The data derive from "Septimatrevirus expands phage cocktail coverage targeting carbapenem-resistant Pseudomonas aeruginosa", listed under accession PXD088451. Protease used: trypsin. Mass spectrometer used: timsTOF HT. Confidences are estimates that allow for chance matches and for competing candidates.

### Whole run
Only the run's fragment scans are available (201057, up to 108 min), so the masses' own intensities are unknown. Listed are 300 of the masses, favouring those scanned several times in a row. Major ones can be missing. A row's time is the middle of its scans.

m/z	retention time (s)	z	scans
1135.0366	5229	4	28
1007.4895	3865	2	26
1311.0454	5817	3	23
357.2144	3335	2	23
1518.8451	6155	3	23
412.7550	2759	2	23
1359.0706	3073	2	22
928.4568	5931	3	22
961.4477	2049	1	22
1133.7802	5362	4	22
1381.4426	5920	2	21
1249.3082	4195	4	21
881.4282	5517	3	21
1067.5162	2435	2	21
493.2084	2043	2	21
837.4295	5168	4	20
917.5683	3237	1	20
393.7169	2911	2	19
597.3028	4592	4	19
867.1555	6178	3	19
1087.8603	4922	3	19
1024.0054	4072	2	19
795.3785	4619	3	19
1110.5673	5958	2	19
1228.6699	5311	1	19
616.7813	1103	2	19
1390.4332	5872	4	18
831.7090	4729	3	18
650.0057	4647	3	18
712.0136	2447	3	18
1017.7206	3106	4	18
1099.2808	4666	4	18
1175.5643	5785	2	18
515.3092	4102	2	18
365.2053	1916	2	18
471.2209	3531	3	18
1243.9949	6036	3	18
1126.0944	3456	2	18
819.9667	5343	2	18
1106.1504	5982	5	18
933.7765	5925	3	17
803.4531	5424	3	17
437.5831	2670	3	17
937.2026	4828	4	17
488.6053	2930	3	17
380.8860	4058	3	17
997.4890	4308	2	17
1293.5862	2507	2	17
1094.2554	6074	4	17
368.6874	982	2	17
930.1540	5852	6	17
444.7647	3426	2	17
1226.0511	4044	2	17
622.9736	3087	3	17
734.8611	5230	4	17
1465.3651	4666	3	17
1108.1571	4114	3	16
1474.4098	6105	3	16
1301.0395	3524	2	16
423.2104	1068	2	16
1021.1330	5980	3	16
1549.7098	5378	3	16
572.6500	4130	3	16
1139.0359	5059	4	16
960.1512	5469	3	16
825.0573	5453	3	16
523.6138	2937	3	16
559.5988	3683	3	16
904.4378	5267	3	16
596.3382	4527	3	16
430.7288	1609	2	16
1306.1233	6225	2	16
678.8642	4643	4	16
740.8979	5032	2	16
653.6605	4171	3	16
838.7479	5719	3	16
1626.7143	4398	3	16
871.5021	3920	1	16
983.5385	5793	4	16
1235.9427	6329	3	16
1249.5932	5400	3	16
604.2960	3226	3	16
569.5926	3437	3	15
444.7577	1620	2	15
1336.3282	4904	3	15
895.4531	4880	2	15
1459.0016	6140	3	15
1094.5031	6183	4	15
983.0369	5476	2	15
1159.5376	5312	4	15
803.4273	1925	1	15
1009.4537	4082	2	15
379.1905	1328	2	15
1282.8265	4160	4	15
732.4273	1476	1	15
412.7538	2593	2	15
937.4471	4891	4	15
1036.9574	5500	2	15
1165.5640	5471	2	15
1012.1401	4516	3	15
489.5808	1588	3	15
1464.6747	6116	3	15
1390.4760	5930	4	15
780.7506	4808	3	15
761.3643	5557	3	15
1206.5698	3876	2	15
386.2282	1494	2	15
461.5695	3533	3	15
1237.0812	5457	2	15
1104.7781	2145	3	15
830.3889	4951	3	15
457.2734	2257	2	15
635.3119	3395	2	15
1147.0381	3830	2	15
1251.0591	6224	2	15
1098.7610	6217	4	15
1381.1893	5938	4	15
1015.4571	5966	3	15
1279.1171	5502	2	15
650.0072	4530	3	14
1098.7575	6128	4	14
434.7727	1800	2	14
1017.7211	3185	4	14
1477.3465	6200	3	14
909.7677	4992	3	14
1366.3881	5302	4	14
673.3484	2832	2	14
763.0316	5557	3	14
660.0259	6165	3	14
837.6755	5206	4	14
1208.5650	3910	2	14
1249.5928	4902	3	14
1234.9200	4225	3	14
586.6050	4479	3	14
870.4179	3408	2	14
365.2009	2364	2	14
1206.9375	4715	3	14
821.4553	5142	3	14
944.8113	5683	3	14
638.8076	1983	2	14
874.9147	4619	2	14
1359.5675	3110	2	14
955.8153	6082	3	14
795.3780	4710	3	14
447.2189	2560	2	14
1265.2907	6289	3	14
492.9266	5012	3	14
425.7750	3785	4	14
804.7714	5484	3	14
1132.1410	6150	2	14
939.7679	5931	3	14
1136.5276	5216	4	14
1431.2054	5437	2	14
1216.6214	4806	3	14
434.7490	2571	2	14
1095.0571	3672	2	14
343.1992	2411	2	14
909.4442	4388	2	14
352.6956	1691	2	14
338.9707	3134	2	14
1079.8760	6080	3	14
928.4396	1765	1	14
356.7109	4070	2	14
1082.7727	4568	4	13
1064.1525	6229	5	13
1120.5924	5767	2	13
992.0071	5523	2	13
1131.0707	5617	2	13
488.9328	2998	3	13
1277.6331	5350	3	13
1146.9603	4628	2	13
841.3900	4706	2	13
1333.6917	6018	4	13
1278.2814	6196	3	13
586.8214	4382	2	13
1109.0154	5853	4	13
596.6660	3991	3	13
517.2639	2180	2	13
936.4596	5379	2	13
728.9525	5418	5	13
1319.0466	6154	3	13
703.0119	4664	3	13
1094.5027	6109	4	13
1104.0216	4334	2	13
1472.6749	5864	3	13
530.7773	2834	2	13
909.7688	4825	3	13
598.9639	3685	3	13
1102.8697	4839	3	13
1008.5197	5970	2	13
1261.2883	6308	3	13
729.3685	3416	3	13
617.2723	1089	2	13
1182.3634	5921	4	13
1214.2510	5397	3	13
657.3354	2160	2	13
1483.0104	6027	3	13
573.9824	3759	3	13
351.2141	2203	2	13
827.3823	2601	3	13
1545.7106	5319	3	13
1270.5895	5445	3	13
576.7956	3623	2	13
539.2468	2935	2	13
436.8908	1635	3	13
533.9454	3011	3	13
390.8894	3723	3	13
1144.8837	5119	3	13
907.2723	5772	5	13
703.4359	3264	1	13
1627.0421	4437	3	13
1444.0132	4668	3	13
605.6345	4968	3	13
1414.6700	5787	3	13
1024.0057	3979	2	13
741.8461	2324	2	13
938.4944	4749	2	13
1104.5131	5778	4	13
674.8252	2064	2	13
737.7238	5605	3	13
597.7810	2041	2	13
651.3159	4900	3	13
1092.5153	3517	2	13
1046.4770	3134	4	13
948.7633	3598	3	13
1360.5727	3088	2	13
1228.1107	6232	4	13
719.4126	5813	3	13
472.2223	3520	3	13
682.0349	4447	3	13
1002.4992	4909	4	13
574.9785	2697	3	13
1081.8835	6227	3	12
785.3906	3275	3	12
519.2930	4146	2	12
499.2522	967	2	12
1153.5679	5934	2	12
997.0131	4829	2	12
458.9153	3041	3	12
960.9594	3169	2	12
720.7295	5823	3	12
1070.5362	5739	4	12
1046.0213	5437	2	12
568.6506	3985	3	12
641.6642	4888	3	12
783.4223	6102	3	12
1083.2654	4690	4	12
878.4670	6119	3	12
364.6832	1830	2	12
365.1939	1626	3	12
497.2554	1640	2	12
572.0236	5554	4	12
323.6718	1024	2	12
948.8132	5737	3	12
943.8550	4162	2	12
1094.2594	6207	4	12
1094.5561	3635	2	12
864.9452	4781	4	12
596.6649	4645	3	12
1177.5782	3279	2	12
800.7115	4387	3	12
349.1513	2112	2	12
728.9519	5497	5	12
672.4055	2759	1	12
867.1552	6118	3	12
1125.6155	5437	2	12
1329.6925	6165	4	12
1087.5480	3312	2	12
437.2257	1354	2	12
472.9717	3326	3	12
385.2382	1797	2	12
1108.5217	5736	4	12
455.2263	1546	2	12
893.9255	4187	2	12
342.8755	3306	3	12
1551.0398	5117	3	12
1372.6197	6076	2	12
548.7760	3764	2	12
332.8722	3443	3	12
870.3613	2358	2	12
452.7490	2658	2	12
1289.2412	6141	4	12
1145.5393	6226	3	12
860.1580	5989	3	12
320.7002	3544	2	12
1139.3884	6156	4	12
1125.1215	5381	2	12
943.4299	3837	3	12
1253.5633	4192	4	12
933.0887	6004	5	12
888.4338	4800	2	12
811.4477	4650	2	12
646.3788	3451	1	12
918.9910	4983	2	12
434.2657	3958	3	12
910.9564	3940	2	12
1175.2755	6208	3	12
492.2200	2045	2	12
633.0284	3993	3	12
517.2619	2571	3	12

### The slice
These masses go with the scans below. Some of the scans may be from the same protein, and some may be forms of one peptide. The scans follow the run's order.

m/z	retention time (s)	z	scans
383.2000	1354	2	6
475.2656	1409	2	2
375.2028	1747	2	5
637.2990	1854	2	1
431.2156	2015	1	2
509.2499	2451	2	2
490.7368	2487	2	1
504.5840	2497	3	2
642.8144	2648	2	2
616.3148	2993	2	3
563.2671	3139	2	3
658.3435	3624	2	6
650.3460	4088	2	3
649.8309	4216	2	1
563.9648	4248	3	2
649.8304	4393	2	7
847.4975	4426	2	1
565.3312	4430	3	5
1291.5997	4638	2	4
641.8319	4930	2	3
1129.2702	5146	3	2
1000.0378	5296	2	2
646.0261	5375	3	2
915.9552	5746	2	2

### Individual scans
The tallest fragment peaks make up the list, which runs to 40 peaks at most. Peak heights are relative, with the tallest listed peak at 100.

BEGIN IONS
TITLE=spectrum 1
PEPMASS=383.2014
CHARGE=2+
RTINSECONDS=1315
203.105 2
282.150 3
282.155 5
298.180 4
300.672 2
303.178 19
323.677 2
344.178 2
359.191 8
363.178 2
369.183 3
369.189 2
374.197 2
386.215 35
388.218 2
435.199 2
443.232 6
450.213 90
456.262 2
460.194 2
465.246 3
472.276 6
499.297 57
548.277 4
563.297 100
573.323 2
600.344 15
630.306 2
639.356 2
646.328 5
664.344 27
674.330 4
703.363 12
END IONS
Annotated peaks: {"203.105": "b2", "282.150": "y5 2+", "298.180": "b3-H2O", "303.178": "y3", "374.197": "prec-H2O 2+", "386.215": "y4-CH4SO", "450.213": "y4", "499.297": "y5-CH4SO", "563.297": "y5", "600.344": "y6-CH4SO", "646.328": "y6-H2O", "664.344": "y6"}
Rank 1: TTIM(ox)AGR
Confidence in the match: confident, 99%

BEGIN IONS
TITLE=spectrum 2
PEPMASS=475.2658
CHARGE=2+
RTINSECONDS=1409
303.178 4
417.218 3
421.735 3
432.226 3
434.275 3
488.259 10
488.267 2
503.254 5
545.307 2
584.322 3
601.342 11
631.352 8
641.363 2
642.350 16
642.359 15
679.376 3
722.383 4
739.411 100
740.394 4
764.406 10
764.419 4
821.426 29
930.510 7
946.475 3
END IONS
Annotated peaks: {"417.218": "y4", "488.259": "y5", "601.342": "y6", "764.406": "y7", "821.426": "y8"}
Rank 1: KGYLAQGGR
Confidence in the match: confident, 99%

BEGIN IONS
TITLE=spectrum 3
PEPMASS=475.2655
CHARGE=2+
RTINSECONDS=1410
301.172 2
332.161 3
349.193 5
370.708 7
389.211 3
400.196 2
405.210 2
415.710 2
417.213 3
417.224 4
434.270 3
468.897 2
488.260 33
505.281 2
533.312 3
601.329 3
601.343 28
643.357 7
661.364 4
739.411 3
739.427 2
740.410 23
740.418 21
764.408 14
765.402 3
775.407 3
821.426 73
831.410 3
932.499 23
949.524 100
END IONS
Same precursor as scan 2 and at about the same time. The peaks in common include that scan's y4, y5, y6, y7 and y8.
Annotated peaks: {"301.172": "y6 2+", "332.161": "b3-NH3", "349.193": "b3", "400.196": "y4-NH3", "417.224": "y4", "488.260": "y5", "533.312": "b5", "601.343": "y6", "643.357": "b6-H2O", "661.364": "b6", "764.408": "y7", "775.407": "b8", "821.426": "y8", "949.524": "prec"}
Rank 1: KGYLAQGGR
Confidence in the match: confident, 99%

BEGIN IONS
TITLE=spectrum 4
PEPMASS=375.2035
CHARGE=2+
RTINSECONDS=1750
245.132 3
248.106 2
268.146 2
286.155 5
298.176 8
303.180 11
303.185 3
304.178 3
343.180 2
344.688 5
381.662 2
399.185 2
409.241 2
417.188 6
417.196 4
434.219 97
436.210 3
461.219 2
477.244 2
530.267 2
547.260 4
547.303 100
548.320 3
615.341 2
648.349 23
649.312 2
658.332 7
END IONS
Against scan 1, this peptide measures about 16.00 Da lighter. Recurring here: scan 1's y3. Moved by the same mass: scan 1's y4 to 434.219, y5 to 547.303, y6 to 648.349.
Annotated peaks: {"245.132": "IM internal", "286.155": "y3-NH3", "298.176": "b3-H2O", "303.180": "y3", "417.188": "y4-NH3", "434.219": "y4", "530.267": "y5-NH3", "547.303": "y5", "648.349": "y6"}
Rank 1: TTIMAGR
Confidence in the match: confident, 99%

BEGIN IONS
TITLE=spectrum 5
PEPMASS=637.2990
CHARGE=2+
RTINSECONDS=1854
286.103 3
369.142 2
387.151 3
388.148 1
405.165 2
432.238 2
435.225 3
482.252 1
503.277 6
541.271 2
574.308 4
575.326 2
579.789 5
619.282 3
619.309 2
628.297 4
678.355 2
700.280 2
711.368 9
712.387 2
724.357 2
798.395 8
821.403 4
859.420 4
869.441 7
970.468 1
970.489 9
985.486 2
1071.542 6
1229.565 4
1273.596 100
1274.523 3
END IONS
Annotated peaks: {"286.103": "b3-H2O", "387.151": "b4-H2O", "405.165": "b4", "432.238": "y3", "435.225": "y8 2+", "503.277": "y4", "574.308": "y5", "579.789": "y11 2+", "628.297": "prec-H2O 2+", "700.280": "b7", "711.368": "y6", "798.395": "y7", "869.441": "y8", "970.489": "y9", "1071.542": "y10", "1273.596": "prec"}
Rank 1: DSTTASHAAAWR
Confidence in the match: confident, 99%

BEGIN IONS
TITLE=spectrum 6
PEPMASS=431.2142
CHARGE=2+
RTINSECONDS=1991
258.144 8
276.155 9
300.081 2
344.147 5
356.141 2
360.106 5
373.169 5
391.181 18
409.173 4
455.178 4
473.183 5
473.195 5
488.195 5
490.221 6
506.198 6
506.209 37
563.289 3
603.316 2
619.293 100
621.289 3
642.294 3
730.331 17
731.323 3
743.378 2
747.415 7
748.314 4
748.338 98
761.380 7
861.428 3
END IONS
Annotated peaks: {"258.144": "y2-H2O", "276.155": "y2", "344.147": "IDD internal", "360.106": "DDE internal", "373.169": "y3-H2O", "391.181": "y3", "488.195": "y4-H2O", "506.209": "y4", "619.293": "y5", "730.331": "y6-H2O", "748.338": "y6"}
Rank 1: LEIDDEK
Confidence in the match: confident, 99%

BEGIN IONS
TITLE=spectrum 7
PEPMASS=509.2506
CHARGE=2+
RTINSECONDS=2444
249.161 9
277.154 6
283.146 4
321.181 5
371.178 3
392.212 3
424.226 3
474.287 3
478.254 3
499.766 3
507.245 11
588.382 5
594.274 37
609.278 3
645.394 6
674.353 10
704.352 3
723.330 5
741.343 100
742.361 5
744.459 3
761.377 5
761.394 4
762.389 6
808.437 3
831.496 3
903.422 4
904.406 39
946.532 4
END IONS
Annotated peaks: {"249.161": "a2", "277.154": "b2", "321.181": "y3", "371.178": "y7 2+", "392.212": "y4", "424.226": "b3", "507.245": "y5", "594.274": "y6", "723.330": "y7-H2O", "741.343": "y7", "904.406": "y8"}
Rank 1: IYFSDASSK
Confidence in the match: confident, 99%

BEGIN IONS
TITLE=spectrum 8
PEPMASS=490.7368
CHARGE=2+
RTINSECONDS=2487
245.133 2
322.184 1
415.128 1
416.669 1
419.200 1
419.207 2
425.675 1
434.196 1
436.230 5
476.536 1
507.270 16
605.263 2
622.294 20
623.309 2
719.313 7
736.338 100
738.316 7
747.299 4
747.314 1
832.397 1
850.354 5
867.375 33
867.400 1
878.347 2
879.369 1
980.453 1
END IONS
Annotated peaks: {"245.133": "b2", "322.184": "y2", "419.200": "y3-NH3", "425.675": "y7-NH3 2+", "434.196": "y7 2+", "436.230": "y3", "507.270": "y4", "605.263": "y5-NH3", "622.294": "y5", "719.313": "y6-NH3", "736.338": "y6", "850.354": "y7-NH3", "867.375": "y7"}
Rank 1: LMNDANFR
Confidence in the match: confident, 99%

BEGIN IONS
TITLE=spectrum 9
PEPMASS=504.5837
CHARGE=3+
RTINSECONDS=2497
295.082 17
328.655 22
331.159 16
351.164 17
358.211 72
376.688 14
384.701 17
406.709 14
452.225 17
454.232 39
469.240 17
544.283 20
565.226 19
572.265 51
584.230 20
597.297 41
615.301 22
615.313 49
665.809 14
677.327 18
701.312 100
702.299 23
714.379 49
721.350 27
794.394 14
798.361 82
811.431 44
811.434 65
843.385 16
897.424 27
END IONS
Annotated peaks: {"351.164": "b6 2+", "358.211": "y3", "454.232": "PVEQ internal", "469.240": "y4-NH3", "572.265": "b5", "597.297": "y5-H2O", "615.313": "y5", "701.312": "b6", "714.379": "y6", "794.394": "y7-NH3", "798.361": "b7", "811.431": "y7", "897.424": "b8"}
Rank 1: FMHGVEPVEQPNK
Confidence in the match: fairly confident, 90%

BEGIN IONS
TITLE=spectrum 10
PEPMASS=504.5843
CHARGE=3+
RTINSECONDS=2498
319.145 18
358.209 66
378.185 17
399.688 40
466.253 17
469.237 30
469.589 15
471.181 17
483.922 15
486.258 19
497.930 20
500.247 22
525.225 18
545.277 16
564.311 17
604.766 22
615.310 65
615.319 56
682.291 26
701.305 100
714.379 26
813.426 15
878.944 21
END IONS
Same precursor as scan 9 and at about the same time. The peaks in common include that scan's b6, y3, y5 and y6.
Annotated peaks: {"358.209": "y3", "399.688": "b7 2+", "469.237": "y4-NH3", "615.310": "y5", "701.305": "b6", "714.379": "y6"}
Rank 1: FMHGVEPVEQPNK
Confidence in the match: fairly confident, 90%

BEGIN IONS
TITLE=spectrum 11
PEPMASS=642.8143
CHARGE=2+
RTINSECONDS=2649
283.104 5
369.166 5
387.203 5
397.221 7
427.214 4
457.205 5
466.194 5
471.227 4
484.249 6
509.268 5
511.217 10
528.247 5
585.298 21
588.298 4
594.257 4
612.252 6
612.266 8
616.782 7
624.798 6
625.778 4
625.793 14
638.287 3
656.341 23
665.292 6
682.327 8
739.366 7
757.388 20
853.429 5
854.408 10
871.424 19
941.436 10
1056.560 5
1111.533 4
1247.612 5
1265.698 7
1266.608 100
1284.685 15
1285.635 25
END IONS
Annotated peaks: {"283.104": "b3-H2O", "397.221": "y4", "427.214": "y9-H2O 2+", "484.249": "y5", "511.217": "b5-NH3", "528.247": "b5", "585.298": "y6", "612.266": "b6-NH3", "656.341": "y7", "682.327": "b7-H2O", "739.366": "y8-H2O", "757.388": "y8", "853.429": "y9-H2O", "854.408": "y9-NH3", "871.424": "y9", "941.436": "b10-H2O", "1111.533": "b12-H2O"}
Rank 1: QGDLNTATSALGH
Confidence in the match: confident, 99%

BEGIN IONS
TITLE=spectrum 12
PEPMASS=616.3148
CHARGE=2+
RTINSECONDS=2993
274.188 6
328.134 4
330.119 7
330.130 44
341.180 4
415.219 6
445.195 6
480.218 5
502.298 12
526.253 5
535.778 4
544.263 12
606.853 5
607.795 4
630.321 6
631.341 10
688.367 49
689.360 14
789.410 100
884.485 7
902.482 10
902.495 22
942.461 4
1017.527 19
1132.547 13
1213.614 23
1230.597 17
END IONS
Annotated peaks: {"274.188": "y2", "330.130": "b3", "445.195": "DDLT internal", "502.298": "y4", "526.253": "b5-H2O", "544.263": "b5", "607.795": "prec-NH3 2+", "631.341": "y5", "688.367": "y6", "789.410": "y7", "884.485": "y8-H2O", "902.495": "y8", "1017.527": "y9", "1132.547": "y10"}
Rank 1: VDDLTGEVEVR
Confidence in the match: confident, 99%

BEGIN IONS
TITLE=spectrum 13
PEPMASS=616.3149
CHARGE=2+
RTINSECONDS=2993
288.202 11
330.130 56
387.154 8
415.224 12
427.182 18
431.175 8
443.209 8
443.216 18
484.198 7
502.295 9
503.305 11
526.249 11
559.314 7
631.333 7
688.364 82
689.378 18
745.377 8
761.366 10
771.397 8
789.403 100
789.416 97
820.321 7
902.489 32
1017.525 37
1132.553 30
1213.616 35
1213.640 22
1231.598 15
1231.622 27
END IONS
Same precursor as scan 12 and at about the same time. Recurring here: scan 12's b3, y4, y5, y6, y7, y8, y9 and y10.
Annotated peaks: {"330.130": "b3", "443.216": "b4", "502.295": "y4", "526.249": "b5-H2O", "631.333": "y5", "688.364": "y6", "771.397": "y7-H2O", "789.416": "y7", "902.489": "y8", "1017.525": "y9", "1132.553": "y10", "1231.622": "prec"}
Rank 1: VDDLTGEVEVR
Confidence in the match: confident, 99%

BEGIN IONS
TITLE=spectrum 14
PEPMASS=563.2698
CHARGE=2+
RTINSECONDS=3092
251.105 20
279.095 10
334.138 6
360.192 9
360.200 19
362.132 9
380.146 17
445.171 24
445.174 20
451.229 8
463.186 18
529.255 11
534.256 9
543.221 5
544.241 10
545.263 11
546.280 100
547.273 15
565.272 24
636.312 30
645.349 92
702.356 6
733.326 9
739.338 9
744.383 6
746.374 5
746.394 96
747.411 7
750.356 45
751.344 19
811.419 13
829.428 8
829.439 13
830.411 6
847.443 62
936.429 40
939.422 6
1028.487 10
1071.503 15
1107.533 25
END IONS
Annotated peaks: {"251.105": "a2", "279.095": "b2", "360.200": "y3", "362.132": "b3-H2O", "380.146": "b3", "463.186": "b4-H2O", "529.255": "y4-NH3", "546.280": "y4", "645.349": "y5", "746.394": "y6", "829.428": "y7-H2O", "830.411": "y7-NH3", "847.443": "y7"}
Rank 1: DYTTVWGQR
Confidence in the match: confident, 99%

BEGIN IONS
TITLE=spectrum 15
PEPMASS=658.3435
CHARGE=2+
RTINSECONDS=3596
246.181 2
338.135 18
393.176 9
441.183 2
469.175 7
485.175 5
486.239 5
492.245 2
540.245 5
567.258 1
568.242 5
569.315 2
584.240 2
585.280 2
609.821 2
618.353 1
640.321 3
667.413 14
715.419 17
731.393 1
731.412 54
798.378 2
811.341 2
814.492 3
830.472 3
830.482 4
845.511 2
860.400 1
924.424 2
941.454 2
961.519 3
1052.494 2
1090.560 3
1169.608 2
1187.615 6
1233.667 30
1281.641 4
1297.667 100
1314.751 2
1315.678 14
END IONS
Annotated peaks: {"246.181": "y2", "338.135": "b3-NH3", "469.175": "b4-NH3", "486.239": "PM(ox)LQ internal", "567.258": "b5-H2O", "568.242": "b5-NH3", "667.413": "y6-CH4SO", "731.412": "y6", "811.341": "b7-H2O", "830.482": "y7", "924.424": "b8-H2O", "961.519": "y8", "1052.494": "b9-H2O", "1090.560": "y9", "1169.608": "y10-H2O", "1187.615": "y10", "1315.678": "prec"}
Rank 1: QPEMVPM(ox)LQVK
Confidence in the match: confident, 99%

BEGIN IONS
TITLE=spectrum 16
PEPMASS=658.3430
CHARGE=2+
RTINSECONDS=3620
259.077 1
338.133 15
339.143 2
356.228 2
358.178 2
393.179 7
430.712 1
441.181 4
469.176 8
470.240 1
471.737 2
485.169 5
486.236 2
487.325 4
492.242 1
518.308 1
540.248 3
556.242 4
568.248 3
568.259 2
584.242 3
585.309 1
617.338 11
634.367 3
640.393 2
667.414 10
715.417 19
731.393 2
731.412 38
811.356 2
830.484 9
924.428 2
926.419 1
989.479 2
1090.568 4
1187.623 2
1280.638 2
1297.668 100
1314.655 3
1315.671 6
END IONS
Same precursor as scan 15 and at about the same time. Shared peaks include that scan's y6, y7, y9 and y10.
Annotated peaks: {"338.133": "b3-NH3", "356.228": "y3-H2O", "358.178": "PM(ox)L internal", "469.176": "b4-NH3", "487.325": "y4", "568.248": "b5-NH3", "585.309": "y10-H2O 2+", "617.338": "y5-NH3", "634.367": "y5", "667.414": "y6-CH4SO", "731.412": "y6", "811.356": "b7-H2O", "830.484": "y7", "924.428": "b8-H2O", "1090.568": "y9", "1187.623": "y10"}
Rank 1: QPEMVPM(ox)LQVK
Confidence in the match: confident, 99%

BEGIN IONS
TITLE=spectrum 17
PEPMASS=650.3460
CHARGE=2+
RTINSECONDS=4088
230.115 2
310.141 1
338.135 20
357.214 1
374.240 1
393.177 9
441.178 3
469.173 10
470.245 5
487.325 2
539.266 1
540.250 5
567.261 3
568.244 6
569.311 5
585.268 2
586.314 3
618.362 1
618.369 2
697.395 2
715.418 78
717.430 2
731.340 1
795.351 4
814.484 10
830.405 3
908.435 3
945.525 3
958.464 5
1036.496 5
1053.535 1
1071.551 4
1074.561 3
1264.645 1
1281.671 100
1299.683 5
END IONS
Against scan 16, the neutral mass is about 15.99 Da lighter. The peaks in common include that scan's y4. Moved by the same mass: scan 16's y5 to 618.362, y6 to 715.418, y7 to 814.484, y9 to 1074.561.
Annotated peaks: {"338.135": "b3-NH3", "357.214": "y3-NH3", "374.240": "y3", "469.173": "b4-NH3", "470.245": "PMLQ internal", "487.325": "y4", "567.261": "b5-H2O", "568.244": "b5-NH3", "569.311": "PMLQV internal", "585.268": "b5", "586.314": "y10 2+", "618.362": "y5", "715.418": "y6", "795.351": "b7-H2O", "814.484": "y7", "908.435": "b8-H2O", "945.525": "y8", "1036.496": "b9-H2O", "1074.561": "y9", "1299.683": "prec"}
Rank 1: QPEMVPMLQVK
Confidence in the match: confident, 99%

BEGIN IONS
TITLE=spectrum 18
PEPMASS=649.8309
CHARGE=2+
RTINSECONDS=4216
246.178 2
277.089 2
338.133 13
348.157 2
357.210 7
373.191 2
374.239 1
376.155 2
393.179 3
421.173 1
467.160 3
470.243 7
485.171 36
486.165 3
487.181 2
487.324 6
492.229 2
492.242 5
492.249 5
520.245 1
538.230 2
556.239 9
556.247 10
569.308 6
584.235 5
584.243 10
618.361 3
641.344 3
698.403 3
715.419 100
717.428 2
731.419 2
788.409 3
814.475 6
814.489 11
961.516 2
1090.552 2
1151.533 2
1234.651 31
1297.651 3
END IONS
Compared with scan 15, the neutral mass is about 17.03 Da lighter. The peaks in common include scan 15's y2, y8 and y9.
Annotated peaks: {"246.178": "y2", "338.133": "b3", "357.210": "y3-NH3", "373.191": "MLQ internal", "374.239": "y3", "376.155": "EM(ox)V internal", "421.173": "b4-CH4SO", "467.160": "b4-H2O", "470.243": "PMLQ internal", "485.171": "b4", "487.324": "y4", "556.239": "a5", "569.308": "PMLQV internal", "584.235": "b5", "618.361": "y5", "698.403": "y6-NH3", "715.419": "y6", "814.489": "y7", "961.516": "y8", "1090.552": "y9"}
Rank 1: (pyro)-QPEM(ox)VPMLQVK
Confidence in the match: confident, 99%

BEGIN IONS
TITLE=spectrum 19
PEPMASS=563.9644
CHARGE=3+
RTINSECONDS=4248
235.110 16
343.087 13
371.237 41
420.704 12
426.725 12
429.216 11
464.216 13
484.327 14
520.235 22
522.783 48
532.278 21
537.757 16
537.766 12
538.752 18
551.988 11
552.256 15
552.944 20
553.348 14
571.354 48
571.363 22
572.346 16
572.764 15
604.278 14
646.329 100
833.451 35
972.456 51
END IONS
Annotated peaks: {"371.237": "y3", "420.704": "b7-NH3 2+", "429.216": "b7 2+", "484.327": "y4", "522.783": "y9 2+", "532.278": "b4", "553.348": "y5-H2O", "571.354": "y5", "646.329": "b5", "833.451": "y7", "972.456": "b8"}
Rank 1: FRIDNPNDFSLPVR
Confidence in the match: confident, 99%

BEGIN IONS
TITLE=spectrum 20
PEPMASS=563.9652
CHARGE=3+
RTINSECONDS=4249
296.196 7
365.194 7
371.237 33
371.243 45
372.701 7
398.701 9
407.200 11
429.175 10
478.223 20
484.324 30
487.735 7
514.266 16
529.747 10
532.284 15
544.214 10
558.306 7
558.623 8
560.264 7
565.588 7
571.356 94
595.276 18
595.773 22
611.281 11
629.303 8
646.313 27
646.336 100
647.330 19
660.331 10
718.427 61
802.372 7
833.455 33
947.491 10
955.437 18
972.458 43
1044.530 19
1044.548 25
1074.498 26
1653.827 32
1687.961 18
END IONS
Same precursor as scan 19 and at about the same time. The peaks in common include that scan's b4, b5, b8, y3, y4, y5 and y7.
Annotated peaks: {"371.243": "y3", "478.223": "b8-NH3 2+", "484.324": "y4", "514.266": "y9-NH3 2+", "532.284": "b4", "560.264": "b9 2+", "571.356": "y5", "595.276": "b10-NH3 2+", "595.773": "b10-NH3 2+ iso1", "629.303": "b5-NH3", "646.336": "b5", "660.331": "b11 2+", "718.427": "y6", "833.455": "y7", "947.491": "y8", "955.437": "b8-NH3", "972.458": "b8", "1044.548": "y9"}
Rank 1: FRIDNPNDFSLPVR
Confidence in the match: confident, 99%

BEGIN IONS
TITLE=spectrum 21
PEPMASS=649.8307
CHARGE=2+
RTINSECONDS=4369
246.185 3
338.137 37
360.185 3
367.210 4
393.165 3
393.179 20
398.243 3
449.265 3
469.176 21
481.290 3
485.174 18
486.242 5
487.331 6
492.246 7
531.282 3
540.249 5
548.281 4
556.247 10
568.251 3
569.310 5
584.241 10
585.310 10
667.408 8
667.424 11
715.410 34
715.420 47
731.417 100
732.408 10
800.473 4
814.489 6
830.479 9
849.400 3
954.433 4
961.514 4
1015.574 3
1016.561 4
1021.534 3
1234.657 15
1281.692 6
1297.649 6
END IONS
Same precursor as scan 18, but 3 min later. The peaks in common include scan 18's b3, b4, b5, y2, y4, y6 and y7.
Annotated peaks: {"246.185": "y2", "338.137": "b3", "485.174": "b4", "487.331": "y4", "556.247": "a5", "584.241": "b5", "585.310": "y10-H2O 2+", "715.420": "y6", "814.489": "y7"}
Rank 1: (pyro)-QPEM(ox)VPMLQVK
Confidence in the match: leaning, 80%
Next best: (pyro)-QPEMVPM(ox)LQVK (doubtful, 20%)
These differ only in where the modification sits.

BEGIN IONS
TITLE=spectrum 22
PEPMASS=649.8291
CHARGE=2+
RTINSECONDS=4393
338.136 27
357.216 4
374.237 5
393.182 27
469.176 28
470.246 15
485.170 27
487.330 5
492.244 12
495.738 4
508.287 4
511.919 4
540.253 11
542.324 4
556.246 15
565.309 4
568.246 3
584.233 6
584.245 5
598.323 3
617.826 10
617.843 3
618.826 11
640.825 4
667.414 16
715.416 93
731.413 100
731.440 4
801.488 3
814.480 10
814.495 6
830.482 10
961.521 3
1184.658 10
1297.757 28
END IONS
The same precursor as scan 18, but 3 min later. A modification may sit on another residue here, which would move the fragments between the two sites. Shared peaks include that scan's b3, y3, y4 and y8.
Annotated peaks: {"338.136": "b3", "357.216": "y3-NH3", "374.237": "y3", "469.176": "b4", "487.330": "y4", "540.253": "a5", "568.246": "b5", "617.826": "prec-CH4SO 2+", "640.825": "prec-H2O 2+", "667.414": "y6-CH4SO", "731.413": "y6", "830.482": "y7", "961.521": "y8"}
Rank 1: (pyro)-QPEMVPM(ox)LQVK
Confidence in the match: leaning, 80%
Next best: (pyro)-QPEM(ox)VPMLQVK (doubtful, 20%)
These differ only in where the modification sits.

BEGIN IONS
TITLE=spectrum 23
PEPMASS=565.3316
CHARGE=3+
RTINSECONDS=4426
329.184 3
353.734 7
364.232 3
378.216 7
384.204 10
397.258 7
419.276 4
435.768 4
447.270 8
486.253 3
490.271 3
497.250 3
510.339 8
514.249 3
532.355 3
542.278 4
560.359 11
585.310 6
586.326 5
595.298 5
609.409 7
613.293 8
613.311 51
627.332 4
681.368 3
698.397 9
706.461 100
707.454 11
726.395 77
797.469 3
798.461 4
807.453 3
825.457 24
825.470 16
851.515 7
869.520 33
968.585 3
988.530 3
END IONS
Annotated peaks: {"353.734": "y6 2+", "364.232": "IHL internal", "384.204": "b3", "397.258": "y3", "447.270": "PVIH internal", "510.339": "y4", "542.278": "b5", "560.359": "PVIHL internal", "595.298": "b6-H2O", "609.409": "y5", "613.311": "b6", "698.397": "a7", "706.461": "y6", "726.395": "b7", "797.469": "a8", "807.453": "b8-H2O", "825.457": "b8", "869.520": "y7", "968.585": "y8", "988.530": "b9"}
Rank 1: VHFTGALVYPVIHLK
Confidence in the match: confident, 99%

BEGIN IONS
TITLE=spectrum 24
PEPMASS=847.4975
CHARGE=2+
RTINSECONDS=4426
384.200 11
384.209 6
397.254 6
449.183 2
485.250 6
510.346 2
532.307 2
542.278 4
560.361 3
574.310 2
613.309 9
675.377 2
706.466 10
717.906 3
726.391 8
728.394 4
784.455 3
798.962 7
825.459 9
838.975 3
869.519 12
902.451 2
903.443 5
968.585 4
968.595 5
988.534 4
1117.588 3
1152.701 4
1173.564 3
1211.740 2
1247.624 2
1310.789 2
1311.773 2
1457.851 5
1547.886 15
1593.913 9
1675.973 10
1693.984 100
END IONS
Same neutral mass as scan 23, at another charge and at about the same time. Shared peaks include scan 23's b7, b8, b9, y3, y4, y6, y7 and y8.
Annotated peaks: {"384.200": "b3", "397.254": "y3", "485.250": "b4", "510.346": "y4", "542.278": "b5", "613.309": "b6", "706.466": "y6", "717.906": "b13 2+", "726.391": "b7", "825.459": "b8", "838.975": "prec-NH3 2+", "869.519": "y7", "968.595": "y8", "988.534": "b9", "1152.701": "y10", "1310.789": "y12", "1457.851": "y13", "1547.886": "b14", "1693.984": "prec"}
Rank 1: VHFTGALVYPVIHLK
Confidence in the match: confident, 99%

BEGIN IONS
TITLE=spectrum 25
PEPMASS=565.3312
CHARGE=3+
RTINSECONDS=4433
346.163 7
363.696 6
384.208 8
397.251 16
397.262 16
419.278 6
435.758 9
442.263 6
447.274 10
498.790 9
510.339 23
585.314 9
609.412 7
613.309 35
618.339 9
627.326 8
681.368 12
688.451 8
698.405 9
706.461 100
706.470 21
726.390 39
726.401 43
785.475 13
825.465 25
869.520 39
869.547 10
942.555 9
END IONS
Same precursor as scan 23 and at about the same time. Recurring here: scan 23's b6, b7, b8, y3, y4, y5, y6 and y7.
Annotated peaks: {"363.696": "b7 2+", "384.208": "b3", "397.251": "y3", "447.274": "PVIH internal", "510.339": "y4", "585.314": "a6", "609.412": "y5", "613.309": "b6", "706.461": "y6", "726.390": "b7", "825.465": "b8", "869.520": "y7"}
Rank 1: VHFTGALVYPVIHLK
Confidence in the match: confident, 99%

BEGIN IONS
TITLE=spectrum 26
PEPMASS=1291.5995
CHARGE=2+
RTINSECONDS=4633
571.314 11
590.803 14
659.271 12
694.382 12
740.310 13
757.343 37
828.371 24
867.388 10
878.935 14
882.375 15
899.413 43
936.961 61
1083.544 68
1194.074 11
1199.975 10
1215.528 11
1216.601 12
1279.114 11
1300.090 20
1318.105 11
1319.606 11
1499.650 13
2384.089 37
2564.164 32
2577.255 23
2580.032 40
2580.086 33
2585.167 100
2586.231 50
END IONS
Annotated peaks: {"694.382": "y6", "740.310": "b7-NH3", "757.343": "b7", "828.371": "b8", "882.375": "b9-NH3", "899.413": "b9", "1083.544": "y9", "1499.650": "b15"}
Rank 1: NEEGEVVAAGDDEALPEYLYSGVR
Confidence in the match: tentative, 60%
Next best: something else (tentative, 40%)

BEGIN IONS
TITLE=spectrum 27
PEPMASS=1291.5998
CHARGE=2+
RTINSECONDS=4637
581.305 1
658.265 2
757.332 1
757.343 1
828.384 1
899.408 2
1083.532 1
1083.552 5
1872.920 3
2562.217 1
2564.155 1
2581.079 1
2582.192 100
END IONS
Annotated peaks: {"581.305": "y5", "658.265": "b6", "757.332": "b7", "828.384": "b8", "899.408": "b9", "1083.552": "y9", "2582.192": "prec"}
Rank 1: NEEGEVVAAGDDEALPEYLYSGVR
Confidence in the match: fairly confident, 90%

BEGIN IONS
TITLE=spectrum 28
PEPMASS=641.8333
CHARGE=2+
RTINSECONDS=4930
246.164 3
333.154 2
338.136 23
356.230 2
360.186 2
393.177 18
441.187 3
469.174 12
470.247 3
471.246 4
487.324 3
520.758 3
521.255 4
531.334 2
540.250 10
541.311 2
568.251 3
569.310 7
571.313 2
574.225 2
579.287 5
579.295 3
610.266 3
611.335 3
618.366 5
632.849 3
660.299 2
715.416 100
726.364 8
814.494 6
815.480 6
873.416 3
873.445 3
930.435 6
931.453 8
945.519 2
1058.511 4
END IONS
Compared with scan 18, this peptide measures about 16.00 Da lighter. Recurring here: scan 18's b3, y4, y5, y6 and y7. Moved by the same mass: scan 18's b4 to 469.174, b5 to 568.251, y8 to 945.519.
Annotated peaks: {"338.136": "b3", "356.230": "y3-H2O", "469.174": "b4", "470.247": "PMLQ internal", "487.324": "y4", "540.250": "a5", "568.251": "b5", "569.310": "PMLQV internal", "618.366": "y5", "715.416": "y6", "814.494": "y7", "945.519": "y8"}
Rank 1: (pyro)-QPEMVPMLQVK
Confidence in the match: confident, 99%

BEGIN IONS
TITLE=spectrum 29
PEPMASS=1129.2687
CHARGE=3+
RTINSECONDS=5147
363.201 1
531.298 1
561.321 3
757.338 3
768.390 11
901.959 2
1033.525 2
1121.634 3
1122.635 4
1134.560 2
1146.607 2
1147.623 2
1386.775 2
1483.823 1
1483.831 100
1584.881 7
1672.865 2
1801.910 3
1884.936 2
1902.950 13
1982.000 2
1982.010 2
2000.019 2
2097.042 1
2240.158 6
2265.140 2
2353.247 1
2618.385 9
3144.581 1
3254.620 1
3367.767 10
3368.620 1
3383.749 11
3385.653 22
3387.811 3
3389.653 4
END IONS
Annotated peaks: {"363.201": "PPPA internal", "561.321": "y11 2+", "768.390": "b8", "1033.525": "b11", "1121.634": "y11", "1146.607": "b12", "1386.775": "y14", "1483.823": "y15", "1584.881": "y16", "1672.865": "b18", "1801.910": "b19", "1884.936": "b20-H2O", "1902.950": "b20", "1982.000": "b21-H2O", "2000.019": "b21", "2097.042": "b22", "2240.158": "y23", "2265.140": "b24", "2353.247": "y24", "2618.385": "y27"}
Rank 1: LLPGDGSQPPALPAASEAETPPPAPAPSPLAELAR
Confidence in the match: fairly confident, 90%

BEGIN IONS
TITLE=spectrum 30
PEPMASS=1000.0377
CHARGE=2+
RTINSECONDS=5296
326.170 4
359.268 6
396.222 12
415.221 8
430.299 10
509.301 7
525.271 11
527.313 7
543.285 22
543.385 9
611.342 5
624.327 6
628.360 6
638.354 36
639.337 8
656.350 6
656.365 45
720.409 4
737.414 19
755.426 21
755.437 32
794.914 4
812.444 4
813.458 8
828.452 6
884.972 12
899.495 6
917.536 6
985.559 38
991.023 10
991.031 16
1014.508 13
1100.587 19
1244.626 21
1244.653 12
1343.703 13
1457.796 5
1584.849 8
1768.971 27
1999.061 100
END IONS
Annotated peaks: {"326.170": "b3-H2O", "359.268": "y3", "415.221": "b4", "430.299": "y4", "525.271": "b5-H2O", "543.285": "b5", "543.385": "y5", "638.354": "b6-H2O", "639.337": "b6-NH3", "656.365": "b6", "737.414": "b7-H2O", "755.426": "b7", "812.444": "b8", "828.452": "y16 2+", "884.972": "y17 2+", "899.495": "b9", "985.559": "y9", "991.031": "prec-H2O 2+", "1014.508": "b10", "1100.587": "y10", "1244.626": "y12", "1343.703": "y13", "1584.849": "y15", "1768.971": "y17", "1999.061": "prec"}
Rank 1: ETIAQLVGSDPETDLAVLK
Confidence in the match: confident, 99%

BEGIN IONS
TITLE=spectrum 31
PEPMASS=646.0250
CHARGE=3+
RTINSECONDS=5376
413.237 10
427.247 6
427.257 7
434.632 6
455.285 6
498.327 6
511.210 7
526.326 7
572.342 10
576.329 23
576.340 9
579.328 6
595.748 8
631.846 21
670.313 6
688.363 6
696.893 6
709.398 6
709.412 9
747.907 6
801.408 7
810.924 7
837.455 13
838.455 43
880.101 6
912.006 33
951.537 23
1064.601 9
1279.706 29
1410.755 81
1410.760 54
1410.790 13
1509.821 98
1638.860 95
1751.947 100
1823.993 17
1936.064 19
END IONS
Annotated peaks: {"413.237": "ALEV internal", "427.257": "b4", "498.327": "a5", "526.326": "b5", "572.342": "y5", "576.329": "y10 2+", "631.846": "y11-NH3 2+", "709.412": "y6", "810.924": "y14-H2O 2+", "838.455": "y7", "912.006": "y16 2+", "951.537": "y8", "1279.706": "y11", "1410.755": "y12", "1509.821": "y13", "1638.860": "y14", "1751.947": "y15", "1936.064": "prec"}
Rank 1: LALEVMQSIIEHGQVIR
Confidence in the match: fairly confident, 90%

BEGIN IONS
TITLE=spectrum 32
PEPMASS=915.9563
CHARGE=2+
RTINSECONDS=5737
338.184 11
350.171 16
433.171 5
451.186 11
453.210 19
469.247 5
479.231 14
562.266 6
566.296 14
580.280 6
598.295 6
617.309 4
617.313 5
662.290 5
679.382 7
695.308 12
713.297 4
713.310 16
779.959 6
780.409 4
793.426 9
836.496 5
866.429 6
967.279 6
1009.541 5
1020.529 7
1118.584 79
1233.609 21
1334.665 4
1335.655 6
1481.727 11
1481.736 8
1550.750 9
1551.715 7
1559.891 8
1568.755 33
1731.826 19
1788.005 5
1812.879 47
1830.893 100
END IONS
Annotated peaks: {"338.184": "y2", "350.171": "b3", "451.186": "SFTD internal", "453.210": "y3", "479.231": "b4-H2O", "566.296": "y4", "580.280": "b5-H2O", "598.295": "b5", "617.309": "y10 2+", "679.382": "y5", "695.308": "b6-H2O", "713.310": "b6", "793.426": "y6", "866.429": "y14 2+", "1118.584": "y9", "1233.609": "y10", "1334.665": "y11", "1481.727": "y12", "1550.750": "y13-H2O", "1551.715": "y13-NH3", "1568.755": "y13", "1731.826": "y14", "1830.893": "prec"}
Rank 1: VYSFTDPLDNLLDYR
Confidence in the match: confident, 99%

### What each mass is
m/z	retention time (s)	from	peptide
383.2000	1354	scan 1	TTIM(ox)AGR
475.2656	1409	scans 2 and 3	KGYLAQGGR
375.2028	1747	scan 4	TTIMAGR
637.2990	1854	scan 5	DSTTASHAAAWR
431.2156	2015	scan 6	LEIDDEK
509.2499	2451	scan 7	IYFSDASSK
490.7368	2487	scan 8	LMNDANFR
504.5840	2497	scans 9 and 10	FMHGVEPVEQPNK
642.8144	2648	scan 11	QGDLNTATSALGH
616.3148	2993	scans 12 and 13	VDDLTGEVEVR
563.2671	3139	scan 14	DYTTVWGQR
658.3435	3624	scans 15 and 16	QPEMVPM(ox)LQVK
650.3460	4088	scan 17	QPEMVPMLQVK
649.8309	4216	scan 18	(pyro)-QPEM(ox)VPMLQVK
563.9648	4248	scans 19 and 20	FRIDNPNDFSLPVR
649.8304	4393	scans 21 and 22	(pyro)-QPEMVPM(ox)LQVK (site uncertain)
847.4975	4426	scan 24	VHFTGALVYPVIHLK
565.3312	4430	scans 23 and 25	VHFTGALVYPVIHLK
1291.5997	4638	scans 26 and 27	NEEGEVVAAGDDEALPEYLYSGVR
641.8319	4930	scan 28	(pyro)-QPEMVPMLQVK
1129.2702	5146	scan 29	LLPGDGSQPPALPAASEAETPPPAPAPSPLAELAR
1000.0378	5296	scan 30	ETIAQLVGSDPETDLAVLK
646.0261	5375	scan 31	LALEVMQSIIEHGQVIR
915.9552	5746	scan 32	VYSFTDPLDNLLDYR